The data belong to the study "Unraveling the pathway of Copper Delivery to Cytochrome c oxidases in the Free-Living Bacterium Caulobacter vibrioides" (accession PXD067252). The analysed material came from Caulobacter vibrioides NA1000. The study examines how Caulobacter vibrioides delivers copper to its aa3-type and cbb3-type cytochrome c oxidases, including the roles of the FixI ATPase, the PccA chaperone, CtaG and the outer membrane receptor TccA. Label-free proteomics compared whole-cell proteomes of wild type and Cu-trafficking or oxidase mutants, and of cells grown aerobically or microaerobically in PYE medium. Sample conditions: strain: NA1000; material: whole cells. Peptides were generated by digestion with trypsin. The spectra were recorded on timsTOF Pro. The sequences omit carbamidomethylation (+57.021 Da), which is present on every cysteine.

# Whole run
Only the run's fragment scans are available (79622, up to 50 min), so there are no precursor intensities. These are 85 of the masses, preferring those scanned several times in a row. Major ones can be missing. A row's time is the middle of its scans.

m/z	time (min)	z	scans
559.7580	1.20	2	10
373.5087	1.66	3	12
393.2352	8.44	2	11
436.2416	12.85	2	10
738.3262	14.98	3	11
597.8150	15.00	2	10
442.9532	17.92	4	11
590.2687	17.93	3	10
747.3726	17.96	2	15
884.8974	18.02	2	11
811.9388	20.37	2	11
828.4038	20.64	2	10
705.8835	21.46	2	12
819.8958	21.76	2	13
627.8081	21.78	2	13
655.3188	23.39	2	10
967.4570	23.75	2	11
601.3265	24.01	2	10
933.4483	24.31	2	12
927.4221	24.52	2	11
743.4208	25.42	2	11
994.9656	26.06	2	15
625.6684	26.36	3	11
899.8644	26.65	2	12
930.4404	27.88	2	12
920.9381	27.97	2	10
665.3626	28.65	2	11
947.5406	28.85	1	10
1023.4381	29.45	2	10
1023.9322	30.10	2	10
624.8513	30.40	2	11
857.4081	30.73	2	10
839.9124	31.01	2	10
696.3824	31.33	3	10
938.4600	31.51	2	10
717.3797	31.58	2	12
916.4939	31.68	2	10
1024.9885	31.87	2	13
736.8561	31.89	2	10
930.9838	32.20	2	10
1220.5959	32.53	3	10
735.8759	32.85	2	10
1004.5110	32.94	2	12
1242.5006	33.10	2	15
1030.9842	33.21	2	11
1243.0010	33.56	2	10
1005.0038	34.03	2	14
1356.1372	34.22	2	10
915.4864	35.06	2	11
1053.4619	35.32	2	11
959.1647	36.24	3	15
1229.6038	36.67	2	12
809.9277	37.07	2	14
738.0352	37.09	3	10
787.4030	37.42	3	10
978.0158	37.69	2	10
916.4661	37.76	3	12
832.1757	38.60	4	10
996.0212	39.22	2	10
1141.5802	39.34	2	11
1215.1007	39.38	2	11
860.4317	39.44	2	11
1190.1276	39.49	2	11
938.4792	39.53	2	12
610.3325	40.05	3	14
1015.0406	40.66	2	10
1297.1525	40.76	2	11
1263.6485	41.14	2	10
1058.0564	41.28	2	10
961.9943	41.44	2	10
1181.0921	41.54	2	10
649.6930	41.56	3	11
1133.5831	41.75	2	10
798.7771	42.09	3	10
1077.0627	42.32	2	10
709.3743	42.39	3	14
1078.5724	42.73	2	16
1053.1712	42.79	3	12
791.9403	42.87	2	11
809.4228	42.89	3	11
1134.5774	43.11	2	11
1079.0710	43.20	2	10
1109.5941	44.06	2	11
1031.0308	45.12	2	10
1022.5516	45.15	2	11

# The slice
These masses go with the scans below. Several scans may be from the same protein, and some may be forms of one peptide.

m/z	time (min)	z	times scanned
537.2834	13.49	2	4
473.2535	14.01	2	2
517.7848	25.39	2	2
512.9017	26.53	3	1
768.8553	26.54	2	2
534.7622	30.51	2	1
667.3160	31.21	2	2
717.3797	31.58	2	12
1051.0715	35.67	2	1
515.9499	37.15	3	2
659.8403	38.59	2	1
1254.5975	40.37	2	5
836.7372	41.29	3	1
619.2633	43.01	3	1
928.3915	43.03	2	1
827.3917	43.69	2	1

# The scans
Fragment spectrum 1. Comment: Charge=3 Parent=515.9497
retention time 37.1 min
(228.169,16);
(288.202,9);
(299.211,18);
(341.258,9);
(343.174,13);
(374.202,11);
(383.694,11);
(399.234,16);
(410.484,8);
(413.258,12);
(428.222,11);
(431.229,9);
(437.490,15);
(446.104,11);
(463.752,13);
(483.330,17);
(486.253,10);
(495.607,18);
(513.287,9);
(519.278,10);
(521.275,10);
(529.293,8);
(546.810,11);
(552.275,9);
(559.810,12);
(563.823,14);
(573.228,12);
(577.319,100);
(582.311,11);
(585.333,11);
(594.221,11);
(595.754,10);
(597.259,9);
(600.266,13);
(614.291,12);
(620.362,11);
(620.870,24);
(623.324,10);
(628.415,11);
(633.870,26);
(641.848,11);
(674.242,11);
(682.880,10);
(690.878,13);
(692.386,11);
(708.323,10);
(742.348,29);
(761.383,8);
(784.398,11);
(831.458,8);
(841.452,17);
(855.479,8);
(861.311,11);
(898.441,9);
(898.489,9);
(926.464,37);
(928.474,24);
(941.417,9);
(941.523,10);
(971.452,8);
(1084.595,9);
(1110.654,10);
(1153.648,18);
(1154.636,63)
Rank 1: VKALADAAREAGLNF
Est. probability: 99%
Alternatives: none in contention
From: Large ribosomal subunit protein uL18 (rplR, B8H4F0)
Assignments: 228.169 b2, 299.211 b3, 483.330 b5, 513.287 b10++, 521.275 y5, 577.319 b12++, 633.870 b13++, 690.878 b14++, 1153.648 b12

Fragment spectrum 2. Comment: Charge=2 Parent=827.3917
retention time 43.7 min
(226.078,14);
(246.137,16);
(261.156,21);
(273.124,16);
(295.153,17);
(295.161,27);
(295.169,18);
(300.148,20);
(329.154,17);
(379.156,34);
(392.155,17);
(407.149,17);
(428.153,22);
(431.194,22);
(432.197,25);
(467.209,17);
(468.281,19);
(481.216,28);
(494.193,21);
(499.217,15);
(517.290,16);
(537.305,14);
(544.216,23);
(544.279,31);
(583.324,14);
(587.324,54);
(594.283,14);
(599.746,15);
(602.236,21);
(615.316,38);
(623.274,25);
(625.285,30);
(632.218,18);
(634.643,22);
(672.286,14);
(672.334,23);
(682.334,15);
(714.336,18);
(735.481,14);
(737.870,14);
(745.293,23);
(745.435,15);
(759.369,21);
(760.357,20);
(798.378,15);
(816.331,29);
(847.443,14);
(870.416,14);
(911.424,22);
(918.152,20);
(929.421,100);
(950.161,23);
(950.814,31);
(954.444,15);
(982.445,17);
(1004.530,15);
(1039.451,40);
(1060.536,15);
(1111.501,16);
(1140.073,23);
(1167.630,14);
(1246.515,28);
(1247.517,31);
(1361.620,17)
Rank 1: GEIMLAGSGADDELIY
Est. probability: 90%
Alternatives: none in contention
From: Flagellar motor switch protein FliG (fliG, Q04955)
Assignments: 295.169 y2, 431.194 b4, 544.279 b5, 587.324 a6, 615.316 b6, 672.334 b7, 759.369 b8, 798.378 b9-H2O, 982.445 y9, 1039.451 y10, 1246.515 b13, 1247.517 b13 iso1

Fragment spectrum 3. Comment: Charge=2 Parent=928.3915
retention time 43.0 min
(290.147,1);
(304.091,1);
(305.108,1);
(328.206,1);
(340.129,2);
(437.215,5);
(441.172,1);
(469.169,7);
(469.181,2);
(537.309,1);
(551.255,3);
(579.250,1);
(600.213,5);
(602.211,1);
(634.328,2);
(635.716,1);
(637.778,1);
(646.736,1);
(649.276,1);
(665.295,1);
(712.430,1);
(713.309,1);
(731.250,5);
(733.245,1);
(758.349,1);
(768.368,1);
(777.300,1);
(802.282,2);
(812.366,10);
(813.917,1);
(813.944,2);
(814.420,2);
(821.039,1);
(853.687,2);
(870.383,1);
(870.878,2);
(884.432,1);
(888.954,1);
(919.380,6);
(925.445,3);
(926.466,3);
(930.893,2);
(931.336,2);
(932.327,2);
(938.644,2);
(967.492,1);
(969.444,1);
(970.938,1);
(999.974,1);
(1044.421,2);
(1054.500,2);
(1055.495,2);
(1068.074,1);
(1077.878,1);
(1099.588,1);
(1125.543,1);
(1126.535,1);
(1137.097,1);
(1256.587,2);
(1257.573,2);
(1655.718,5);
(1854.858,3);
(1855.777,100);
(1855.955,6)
Rank 1: DSHEMMAEIFNNFDR
Est. probability: 99%
Alternatives: none in contention
From: Flagellar motor switch protein FliG (fliG, Q04955)
Assignments: 290.147 y2, 340.129 b3, 437.215 y3, 441.172 a4, 469.169 b4, 551.255 y4, 600.213 b5, 665.295 y5, 731.250 b6, 802.282 b7, 812.366 y6, 870.878 y14++, 919.380 parent-H2O++, 925.445 y7, 931.336 b8, 1044.421 b9, 1054.500 y8, 1055.495 y8 iso1, 1125.543 y9, 1256.587 y10, 1855.777 parent

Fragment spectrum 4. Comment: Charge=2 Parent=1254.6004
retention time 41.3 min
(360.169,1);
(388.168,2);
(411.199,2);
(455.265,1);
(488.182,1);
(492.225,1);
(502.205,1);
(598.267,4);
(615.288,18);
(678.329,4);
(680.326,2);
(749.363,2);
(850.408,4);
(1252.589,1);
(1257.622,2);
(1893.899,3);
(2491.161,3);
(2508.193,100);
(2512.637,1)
Rank 1: NLCNIPCSALLSSDITASVNCAK
Est. probability: 90%
Alternatives: none in contention
From: Lysozyme C (LYZ, P00698, Gallus gallus), a common contaminant
Assignments: 360.169 a3, 388.168 b3, 492.225 y4, 502.205 b4, 598.267 b5-NH3, 615.288 b5, 678.329 y6, 749.363 y7, 850.408 y8, 1252.589 y12, 1893.899 y18, 2508.193 parent

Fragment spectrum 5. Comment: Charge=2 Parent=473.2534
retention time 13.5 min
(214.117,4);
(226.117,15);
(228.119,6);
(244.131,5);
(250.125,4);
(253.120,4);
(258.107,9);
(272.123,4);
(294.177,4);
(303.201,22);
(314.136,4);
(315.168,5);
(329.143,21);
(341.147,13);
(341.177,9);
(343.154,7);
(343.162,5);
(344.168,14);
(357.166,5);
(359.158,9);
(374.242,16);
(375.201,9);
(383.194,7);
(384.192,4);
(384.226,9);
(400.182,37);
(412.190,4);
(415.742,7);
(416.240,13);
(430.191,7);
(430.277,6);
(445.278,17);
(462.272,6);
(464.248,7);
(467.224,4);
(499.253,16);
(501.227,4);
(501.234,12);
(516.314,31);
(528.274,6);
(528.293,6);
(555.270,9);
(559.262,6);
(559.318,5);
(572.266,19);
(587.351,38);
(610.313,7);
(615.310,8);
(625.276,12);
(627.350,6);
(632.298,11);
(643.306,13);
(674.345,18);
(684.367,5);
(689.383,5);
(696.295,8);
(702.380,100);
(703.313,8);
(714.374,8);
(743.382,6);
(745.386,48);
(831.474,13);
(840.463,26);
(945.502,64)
Rank 1: DKDAAAAVGK
Est. probability: 99%
Alternatives: none in contention
From: Large ribosomal subunit protein uL18 (rplR, B8H4F0)
Assignments: 214.117 internal AAA, 226.117 b2-H2O, 244.131 b2, 258.107 internal DAA, 294.177 y7++, 303.201 y3, 315.168 internal KDA, 329.143 internal DAAA, 341.147 b3-H2O, 359.158 b3, 374.242 y4, 412.190 b4-H2O, 415.742 y9++, 430.191 b4, 445.278 y5, 464.248 parent-H2O++, 501.227 b5, 516.314 y6, 572.266 b6, 587.351 y7, 615.310 a7, 643.306 b7, 684.367 y8-H2O, 702.380 y8, 945.502 parent

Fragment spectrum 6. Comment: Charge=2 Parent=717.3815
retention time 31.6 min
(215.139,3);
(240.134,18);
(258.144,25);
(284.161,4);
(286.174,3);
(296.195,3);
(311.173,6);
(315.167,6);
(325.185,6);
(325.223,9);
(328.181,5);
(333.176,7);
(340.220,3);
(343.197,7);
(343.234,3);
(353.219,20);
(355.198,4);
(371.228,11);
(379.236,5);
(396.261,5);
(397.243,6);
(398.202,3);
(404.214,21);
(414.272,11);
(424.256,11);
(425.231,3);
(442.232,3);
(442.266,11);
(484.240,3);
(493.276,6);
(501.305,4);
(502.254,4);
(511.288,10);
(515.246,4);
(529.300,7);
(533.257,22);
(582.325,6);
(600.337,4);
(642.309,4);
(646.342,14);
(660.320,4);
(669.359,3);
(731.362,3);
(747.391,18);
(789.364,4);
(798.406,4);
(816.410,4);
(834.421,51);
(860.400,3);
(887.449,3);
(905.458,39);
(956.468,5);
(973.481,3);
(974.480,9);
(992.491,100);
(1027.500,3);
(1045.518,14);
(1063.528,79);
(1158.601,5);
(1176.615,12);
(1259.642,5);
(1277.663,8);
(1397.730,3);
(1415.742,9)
Rank 1: GVTLASASTLEAEGK
Est. probability: 99%
Alternatives: none in contention
From: Large ribosomal subunit protein uL18 (rplR, B8H4F0)
Assignments: 215.139 internal TL, 240.134 b3-H2O, 258.144 b3, 286.174 internal TLA, 315.167 y3-H2O, 333.176 y3, 343.197 internal LASA, 343.234 a4, 353.219 b4-H2O, 371.228 b4, 404.214 y4, 414.272 a5, 424.256 b5-H2O, 442.266 b5, 501.305 a6, 511.288 b6-H2O, 515.246 y5-H2O, 529.300 b6, 533.257 y5, 582.325 b7-H2O, 600.337 b7, 646.342 y6, 669.359 b8-H2O, 747.391 y7, 816.410 y8-H2O, 834.421 y8, 887.449 y9-H2O, 905.458 y9, 974.480 y10-H2O, 992.491 y10, 1045.518 y11-H2O, 1063.528 y11, 1158.601 y12-H2O, 1176.615 y12, 1259.642 y13-H2O, 1277.663 y13

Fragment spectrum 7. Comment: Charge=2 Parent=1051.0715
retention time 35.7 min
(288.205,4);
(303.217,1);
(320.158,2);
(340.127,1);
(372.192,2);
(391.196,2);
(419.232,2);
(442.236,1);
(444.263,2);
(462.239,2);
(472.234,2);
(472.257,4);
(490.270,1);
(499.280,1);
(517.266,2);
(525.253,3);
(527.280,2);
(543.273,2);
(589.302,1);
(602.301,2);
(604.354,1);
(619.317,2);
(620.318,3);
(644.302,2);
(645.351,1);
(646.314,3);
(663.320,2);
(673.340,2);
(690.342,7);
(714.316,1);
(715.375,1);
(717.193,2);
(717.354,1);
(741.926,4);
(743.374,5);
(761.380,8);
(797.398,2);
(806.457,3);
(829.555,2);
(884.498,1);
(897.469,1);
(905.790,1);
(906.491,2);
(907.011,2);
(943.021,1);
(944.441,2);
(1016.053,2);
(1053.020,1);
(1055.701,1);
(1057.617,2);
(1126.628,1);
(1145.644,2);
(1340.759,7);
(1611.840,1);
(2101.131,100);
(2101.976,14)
Rank 1: AFATVEAAPVSDDQAVILKR
Est. probability: 90%
Alternatives: none in contention
From: Two-component response regulator FixJ (fixJ, A0A0H3C6K9)
Assignments: 303.217 y2, 391.196 b4, 419.232 internal FATV, 472.257 b5-H2O, 490.270 b5, 619.317 b6, 690.342 b7, 741.926 y14++, 743.374 b8-H2O, 761.380 b8, 906.491 y17++, 1057.617 y9, 1126.628 y10-H2O, 1340.759 y12, 1611.840 y15, 2101.131 parent

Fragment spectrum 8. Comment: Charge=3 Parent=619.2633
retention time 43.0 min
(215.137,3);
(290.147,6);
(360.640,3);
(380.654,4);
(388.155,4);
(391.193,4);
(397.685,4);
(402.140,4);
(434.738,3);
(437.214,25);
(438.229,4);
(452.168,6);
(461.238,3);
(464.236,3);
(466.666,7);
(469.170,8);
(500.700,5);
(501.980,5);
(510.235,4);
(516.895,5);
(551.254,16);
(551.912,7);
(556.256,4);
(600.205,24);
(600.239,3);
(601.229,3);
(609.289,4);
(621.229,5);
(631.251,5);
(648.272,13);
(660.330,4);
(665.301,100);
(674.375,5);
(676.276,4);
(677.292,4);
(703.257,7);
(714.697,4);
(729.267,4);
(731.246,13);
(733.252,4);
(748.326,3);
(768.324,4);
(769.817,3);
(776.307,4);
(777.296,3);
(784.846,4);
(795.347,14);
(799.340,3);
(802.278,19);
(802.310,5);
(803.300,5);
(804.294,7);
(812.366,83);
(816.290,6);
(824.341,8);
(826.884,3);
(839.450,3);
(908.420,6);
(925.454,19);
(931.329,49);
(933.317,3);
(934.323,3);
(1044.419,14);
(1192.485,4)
Same neutral mass as scan 3, at another charge and at about the same time. The peaks in common include that scan's b8, b9, y2, y3, y4, y5, y6 and y7.
Rank 1: DSHEMMAEIFNNFDR
Est. probability: 99%
Alternatives: none in contention
From: Flagellar motor switch protein FliG (fliG, Q04955)
Assignments: 290.147 y2, 397.685 y6-H2O++, 437.214 y3, 461.238 internal AEIF, 469.170 b4, 551.254 y4, 551.912 y13+++, 600.205 b5, 648.272 y5-NH3, 665.301 y5, 703.257 a6, 731.246 b6, 795.347 y6-NH3, 802.278 b7, 812.366 y6, 908.420 y7-NH3, 925.454 y7, 931.329 b8, 1044.419 b9

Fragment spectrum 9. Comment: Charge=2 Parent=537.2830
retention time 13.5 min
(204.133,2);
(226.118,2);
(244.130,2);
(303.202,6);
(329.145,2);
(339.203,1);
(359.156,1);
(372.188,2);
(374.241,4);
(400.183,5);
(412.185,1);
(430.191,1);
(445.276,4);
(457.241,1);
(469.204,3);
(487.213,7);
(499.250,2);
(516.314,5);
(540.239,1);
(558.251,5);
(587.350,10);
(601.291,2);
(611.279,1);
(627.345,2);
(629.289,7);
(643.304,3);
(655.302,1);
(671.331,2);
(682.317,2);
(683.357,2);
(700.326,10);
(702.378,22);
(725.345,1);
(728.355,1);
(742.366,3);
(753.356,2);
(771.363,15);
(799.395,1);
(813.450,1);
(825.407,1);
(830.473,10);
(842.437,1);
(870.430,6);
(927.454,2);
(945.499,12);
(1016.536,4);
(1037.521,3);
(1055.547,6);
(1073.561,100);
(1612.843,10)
Against scan 5, this peptide measures about 128.06 Da heavier. The peaks in common include that scan's y3, y4, y5, y6, y7 and y8. Moved by the same mass: that scan's b2 to 372.188 (b4 here), b3 to 487.213 (b5 here), b4 to 558.251 (b6 here), b5 to 629.289 (b7 here), b6 to 700.326 (b8 here).
Rank 1: GADKDAAAAVGK
Est. probability: 99%
Alternatives: none in contention
From: Large ribosomal subunit protein uL18 (rplR, B8H4F0)
Assignments: 204.133 y2, 244.130 internal DK, 303.202 y3, 329.145 internal DAAA, 359.156 internal DKD, 372.188 b4, 374.241 y4, 430.191 internal ADKD, 445.276 y5, 469.204 b5-H2O, 487.213 b5, 516.314 y6, 540.239 b6-H2O, 558.251 b6, 587.350 y7, 601.291 a7, 611.279 b7-H2O, 629.289 b7, 682.317 b8-H2O, 700.326 b8, 702.378 y8, 753.356 b9-H2O, 771.363 b9, 813.450 y9-NH3, 830.473 y9, 842.437 a10, 870.430 b10, 927.454 b11, 945.499 y10, 1016.536 y11, 1073.561 parent

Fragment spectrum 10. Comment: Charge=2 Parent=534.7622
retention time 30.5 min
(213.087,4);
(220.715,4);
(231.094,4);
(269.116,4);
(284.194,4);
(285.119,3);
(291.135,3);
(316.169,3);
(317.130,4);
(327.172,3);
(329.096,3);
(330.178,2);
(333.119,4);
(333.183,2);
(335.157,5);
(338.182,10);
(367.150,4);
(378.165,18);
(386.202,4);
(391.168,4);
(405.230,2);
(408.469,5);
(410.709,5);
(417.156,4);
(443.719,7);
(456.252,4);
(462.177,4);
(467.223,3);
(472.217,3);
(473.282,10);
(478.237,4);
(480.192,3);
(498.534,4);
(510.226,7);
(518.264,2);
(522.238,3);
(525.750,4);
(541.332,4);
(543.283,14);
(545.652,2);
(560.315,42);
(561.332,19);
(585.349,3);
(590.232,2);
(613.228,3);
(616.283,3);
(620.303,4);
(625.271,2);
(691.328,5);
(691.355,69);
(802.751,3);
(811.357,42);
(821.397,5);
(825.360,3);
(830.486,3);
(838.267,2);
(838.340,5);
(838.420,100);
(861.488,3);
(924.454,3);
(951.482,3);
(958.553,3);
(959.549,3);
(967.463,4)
Rank 1: TEFMSNLAR
Est. probability: 99%
Alternatives: none in contention
From: Flagellar motor switch protein FliG (fliG, Q04955)
Assignments: 213.087 b2-H2O, 231.094 b2, 333.119 internal MSN, 378.165 b3, 386.202 internal SNLA, 410.709 y7-H2O++, 456.252 y4-NH3, 473.282 y4, 480.192 internal FMSN, 525.750 parent-H2O++, 543.283 y5-NH3, 560.315 y5, 691.355 y6, 821.397 y7-NH3, 838.420 y7, 967.463 y8

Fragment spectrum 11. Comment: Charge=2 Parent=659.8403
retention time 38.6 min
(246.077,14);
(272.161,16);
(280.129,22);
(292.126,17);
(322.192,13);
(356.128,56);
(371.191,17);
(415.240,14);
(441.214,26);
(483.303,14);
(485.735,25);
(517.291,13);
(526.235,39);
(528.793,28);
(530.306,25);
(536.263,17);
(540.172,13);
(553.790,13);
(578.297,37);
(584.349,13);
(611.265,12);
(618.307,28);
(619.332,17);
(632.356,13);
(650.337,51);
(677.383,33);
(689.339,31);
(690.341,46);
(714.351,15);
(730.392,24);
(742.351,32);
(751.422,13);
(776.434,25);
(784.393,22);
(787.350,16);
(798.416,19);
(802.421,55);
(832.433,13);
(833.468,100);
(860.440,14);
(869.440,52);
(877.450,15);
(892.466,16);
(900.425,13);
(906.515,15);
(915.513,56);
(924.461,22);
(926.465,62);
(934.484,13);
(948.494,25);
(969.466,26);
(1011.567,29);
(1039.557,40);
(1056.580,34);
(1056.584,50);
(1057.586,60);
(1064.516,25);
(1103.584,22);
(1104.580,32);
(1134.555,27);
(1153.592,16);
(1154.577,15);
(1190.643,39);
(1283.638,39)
Rank 1: ALADAAREAGLNF
Est. probability: 99%
Alternatives: none in contention
From: Large ribosomal subunit protein uL18 (rplR, B8H4F0)
Assignments: 280.129 y2, 371.191 b4, 798.416 b8, 860.440 y8-NH3, 869.440 b9, 877.450 y8, 926.465 b10, 948.494 y9, 1039.557 b11, 1134.555 y11, 1153.592 b12

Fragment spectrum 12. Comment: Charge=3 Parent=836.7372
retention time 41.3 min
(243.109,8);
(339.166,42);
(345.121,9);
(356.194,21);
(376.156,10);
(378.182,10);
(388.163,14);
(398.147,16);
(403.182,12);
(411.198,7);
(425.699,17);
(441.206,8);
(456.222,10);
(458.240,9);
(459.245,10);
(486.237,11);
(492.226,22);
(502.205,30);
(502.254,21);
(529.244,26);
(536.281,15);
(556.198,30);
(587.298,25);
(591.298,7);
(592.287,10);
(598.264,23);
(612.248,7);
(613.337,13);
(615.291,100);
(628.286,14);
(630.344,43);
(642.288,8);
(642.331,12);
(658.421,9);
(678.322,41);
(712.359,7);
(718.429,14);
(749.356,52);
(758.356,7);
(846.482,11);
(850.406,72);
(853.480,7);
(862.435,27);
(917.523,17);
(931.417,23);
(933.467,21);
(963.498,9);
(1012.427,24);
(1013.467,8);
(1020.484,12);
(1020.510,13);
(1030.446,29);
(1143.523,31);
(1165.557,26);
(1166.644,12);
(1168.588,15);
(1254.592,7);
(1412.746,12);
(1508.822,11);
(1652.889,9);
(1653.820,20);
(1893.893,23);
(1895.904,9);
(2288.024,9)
Same neutral mass as scan 4, at another charge and at about the same time. Shared peaks include that scan's b3, b4, b5, y4, y6, y7, y8 and y18.
Rank 1: NLCNIPCSALLSSDITASVNCAK
Est. probability: 99%
Alternatives: none in contention
From: Lysozyme C (LYZ, P00698, Gallus gallus), a common contaminant
Assignments: 345.121 internal PCS, 378.182 y3, 388.163 b3, 403.182 internal LSSD, 492.226 y4, 502.205 b4, 529.244 internal PCSAL, 587.298 a5, 591.298 y5, 598.264 b5-NH3, 615.291 b5, 642.331 internal PCSALL, 678.322 y6, 749.356 y7, 850.406 y8, 963.498 y9, 1012.427 b9-H2O, 1030.446 b9, 1143.523 b10, 1165.557 y11, 1254.592 parent++, 1893.893 y18
Apparently also in the isolation window: QNLFFSATMPSEIGK/2 at m/z 835.42, with 243.109 b2, 356.194 b3, 630.344 y6, 862.435 y8, 933.467 y9

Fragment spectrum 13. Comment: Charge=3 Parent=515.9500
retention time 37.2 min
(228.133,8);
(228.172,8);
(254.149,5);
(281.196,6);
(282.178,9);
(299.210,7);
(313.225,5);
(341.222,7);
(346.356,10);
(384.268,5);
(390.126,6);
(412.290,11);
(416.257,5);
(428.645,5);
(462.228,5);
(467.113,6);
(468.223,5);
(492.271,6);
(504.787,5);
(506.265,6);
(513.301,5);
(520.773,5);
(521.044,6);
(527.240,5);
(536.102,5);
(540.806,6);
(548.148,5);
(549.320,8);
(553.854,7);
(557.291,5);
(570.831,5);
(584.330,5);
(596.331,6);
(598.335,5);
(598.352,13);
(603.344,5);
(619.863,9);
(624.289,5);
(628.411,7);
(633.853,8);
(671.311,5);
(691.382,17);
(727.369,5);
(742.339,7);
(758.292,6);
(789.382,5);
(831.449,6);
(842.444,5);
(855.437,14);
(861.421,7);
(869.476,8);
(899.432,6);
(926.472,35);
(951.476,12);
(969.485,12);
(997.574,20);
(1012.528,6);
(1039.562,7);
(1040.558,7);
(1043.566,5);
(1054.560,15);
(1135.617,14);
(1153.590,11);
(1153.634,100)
The same precursor as scan 1 and at about the same time. Shared peaks include scan 1's b2, b3 and b12.
Rank 1: VKALADAAREAGLNF
Est. probability: 90%
Alternatives: none in contention
From: Large ribosomal subunit protein uL18 (rplR, B8H4F0)
Assignments: 228.172 b2, 281.196 b3-H2O, 282.178 b3-NH3, 299.210 b3, 313.225 internal KAL, 412.290 b4, 504.787 b10-NH3++, 598.352 b6, 633.853 b13++, 789.382 y7-NH3, 1135.617 b12-H2O, 1153.634 b12

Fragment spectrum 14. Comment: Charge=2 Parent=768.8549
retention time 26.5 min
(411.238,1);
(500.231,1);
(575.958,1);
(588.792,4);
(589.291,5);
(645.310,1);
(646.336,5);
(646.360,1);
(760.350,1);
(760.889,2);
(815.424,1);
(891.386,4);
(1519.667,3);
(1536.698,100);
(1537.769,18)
Rank 1: IMREDMDSMGPVR
Est. probability: 60%
Alternatives: none in contention
From: Flagellar motor switch protein FliG (fliG, Q04955), if the peptide is right
Assignments: 411.238 y4-NH3, 645.310 b5, 646.336 y6, 760.350 parent-NH3++, 891.386 b7, 1536.698 parent

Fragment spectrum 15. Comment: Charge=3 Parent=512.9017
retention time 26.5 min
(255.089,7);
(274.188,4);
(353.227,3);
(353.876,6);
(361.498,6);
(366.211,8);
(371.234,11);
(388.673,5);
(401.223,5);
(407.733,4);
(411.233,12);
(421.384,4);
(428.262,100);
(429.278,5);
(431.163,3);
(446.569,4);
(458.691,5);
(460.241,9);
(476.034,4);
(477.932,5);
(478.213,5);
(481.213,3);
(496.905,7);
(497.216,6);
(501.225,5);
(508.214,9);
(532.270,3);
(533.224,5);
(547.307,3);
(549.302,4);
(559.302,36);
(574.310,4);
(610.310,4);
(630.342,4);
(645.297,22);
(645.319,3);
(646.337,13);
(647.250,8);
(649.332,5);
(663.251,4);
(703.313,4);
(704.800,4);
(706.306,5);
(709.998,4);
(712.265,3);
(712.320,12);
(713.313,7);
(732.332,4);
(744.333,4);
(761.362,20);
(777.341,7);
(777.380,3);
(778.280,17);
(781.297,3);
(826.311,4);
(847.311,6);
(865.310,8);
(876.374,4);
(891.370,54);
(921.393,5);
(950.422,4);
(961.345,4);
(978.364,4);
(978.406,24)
Rank 1: IMREDMDSMGPVR
Est. probability: 99%
Alternatives: none in contention
From: Flagellar motor switch protein FliG (fliG, Q04955)
Assignments: 274.188 y2, 371.234 y3, 388.673 b6++, 411.233 y4-NH3, 428.262 y4, 559.302 y5, 645.297 b5, 646.337 y6, 703.313 y12-H2O++, 712.320 y12++, 744.333 y7-NH3, 761.362 y7, 891.370 b7, 978.406 b8

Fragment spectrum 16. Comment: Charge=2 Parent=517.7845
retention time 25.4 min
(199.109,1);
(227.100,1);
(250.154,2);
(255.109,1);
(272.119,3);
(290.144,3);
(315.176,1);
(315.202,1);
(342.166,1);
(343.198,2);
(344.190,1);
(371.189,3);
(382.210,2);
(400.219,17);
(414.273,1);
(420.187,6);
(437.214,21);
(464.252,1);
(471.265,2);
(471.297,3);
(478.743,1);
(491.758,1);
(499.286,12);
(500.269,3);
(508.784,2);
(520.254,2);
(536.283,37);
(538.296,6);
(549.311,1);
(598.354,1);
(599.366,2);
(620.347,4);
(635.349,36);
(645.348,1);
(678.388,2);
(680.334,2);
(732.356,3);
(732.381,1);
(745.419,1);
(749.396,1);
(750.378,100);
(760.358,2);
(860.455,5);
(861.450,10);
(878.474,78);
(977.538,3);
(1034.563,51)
Rank 1: GVKDVVFDR
Est. probability: 99%
Alternatives: none in contention
From: Large ribosomal subunit protein uL18 (rplR, B8H4F0)
Assignments: 290.144 y2, 343.198 internal VKD, 382.210 b4-H2O, 400.219 b4, 420.187 y3-NH3, 437.214 y3, 499.286 b5, 508.784 parent-H2O++, 536.283 y4, 598.354 b6, 635.349 y5, 745.419 b7, 750.378 y6, 860.455 b8, 861.450 y7-NH3, 878.474 y7, 977.538 y8, 1034.563 parent

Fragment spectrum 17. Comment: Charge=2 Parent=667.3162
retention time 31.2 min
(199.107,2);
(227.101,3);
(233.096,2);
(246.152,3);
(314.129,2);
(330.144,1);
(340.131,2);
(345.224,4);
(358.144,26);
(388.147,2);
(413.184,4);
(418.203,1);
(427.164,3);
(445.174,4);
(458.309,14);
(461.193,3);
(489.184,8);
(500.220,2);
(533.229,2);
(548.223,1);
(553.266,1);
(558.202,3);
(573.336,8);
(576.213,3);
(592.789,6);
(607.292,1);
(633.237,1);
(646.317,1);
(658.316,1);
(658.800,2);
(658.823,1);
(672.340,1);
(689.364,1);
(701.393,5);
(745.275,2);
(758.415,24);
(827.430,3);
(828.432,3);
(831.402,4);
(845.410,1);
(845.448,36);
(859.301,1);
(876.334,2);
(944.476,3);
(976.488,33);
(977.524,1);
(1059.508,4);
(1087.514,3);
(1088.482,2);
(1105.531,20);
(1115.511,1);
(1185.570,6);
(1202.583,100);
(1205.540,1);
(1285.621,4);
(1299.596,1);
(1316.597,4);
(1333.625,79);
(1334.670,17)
Rank 1: MPEMSGQDLVAR
Est. probability: 99%
Alternatives: none in contention
From: Two-component response regulator FixJ (fixJ, A0A0H3C6K9)
Assignments: 199.107 internal PE-CO, 227.101 internal PE, 330.144 a3, 340.131 b3-H2O, 345.224 y3, 358.144 b3, 388.147 internal SGQD, 445.174 internal PEMS, 458.309 y4, 489.184 b4, 548.223 a5, 553.266 y10++, 558.202 b5-H2O, 573.336 y5, 576.213 b5, 592.789 y11-H2O++, 633.237 b6, 658.316 parent-H2O++, 658.800 parent-NH3++, 658.823 parent-H2O++ iso1, 701.393 y6, 758.415 y7, 827.430 y8-H2O, 845.448 y8, 859.301 b8-NH3, 976.488 y9, 1087.514 y10-H2O, 1088.482 b10, 1105.531 y10, 1202.583 y11, 1333.625 parent

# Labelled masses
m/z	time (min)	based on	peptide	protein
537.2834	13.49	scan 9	GADKDAAAAVGK	rplR
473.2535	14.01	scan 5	DKDAAAAVGK	rplR
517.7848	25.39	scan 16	GVKDVVFDR	rplR
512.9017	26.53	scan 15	IMREDMDSMGPVR	fliG
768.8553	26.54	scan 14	IMREDMDSMGPVR (uncertain)	fliG, if the peptide is right
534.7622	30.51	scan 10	TEFMSNLAR	fliG
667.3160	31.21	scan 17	MPEMSGQDLVAR	fixJ
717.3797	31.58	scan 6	GVTLASASTLEAEGK	rplR
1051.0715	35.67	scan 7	AFATVEAAPVSDDQAVILKR	fixJ
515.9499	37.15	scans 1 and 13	VKALADAAREAGLNF	rplR
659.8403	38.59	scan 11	ALADAAREAGLNF	rplR
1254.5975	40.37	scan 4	NLCNIPCSALLSSDITASVNCAK	LYZ of Gallus gallus, a contaminant
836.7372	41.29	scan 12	NLCNIPCSALLSSDITASVNCAK	LYZ of Gallus gallus, a contaminant
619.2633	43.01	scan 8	DSHEMMAEIFNNFDR	fliG
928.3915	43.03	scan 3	DSHEMMAEIFNNFDR	fliG
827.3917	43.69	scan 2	GEIMLAGSGADDELIY	fliG

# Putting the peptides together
- Scans 1, 5, 6, 9, 11, 13 and 16: 6 peptides of Large ribosomal subunit protein uL18 (rplR, B8H4F0). These scans cover residues 49-75, 85-93 and 102-116 of its 116 residues.
- Scans 2, 3, 8, 10 and 15: 4 peptides of Flagellar motor switch protein FliG (fliG, Q04955). These scans cover residues 187-195, 200-214, 291-303 and 325-340 of its 340 residues. Scan 14 may belong here too.
- Scans 7 and 17: 2 peptides of Two-component response regulator FixJ (fixJ, A0A0H3C6K9). These scans cover residues 58-69 and 119-138 of its 202 residues.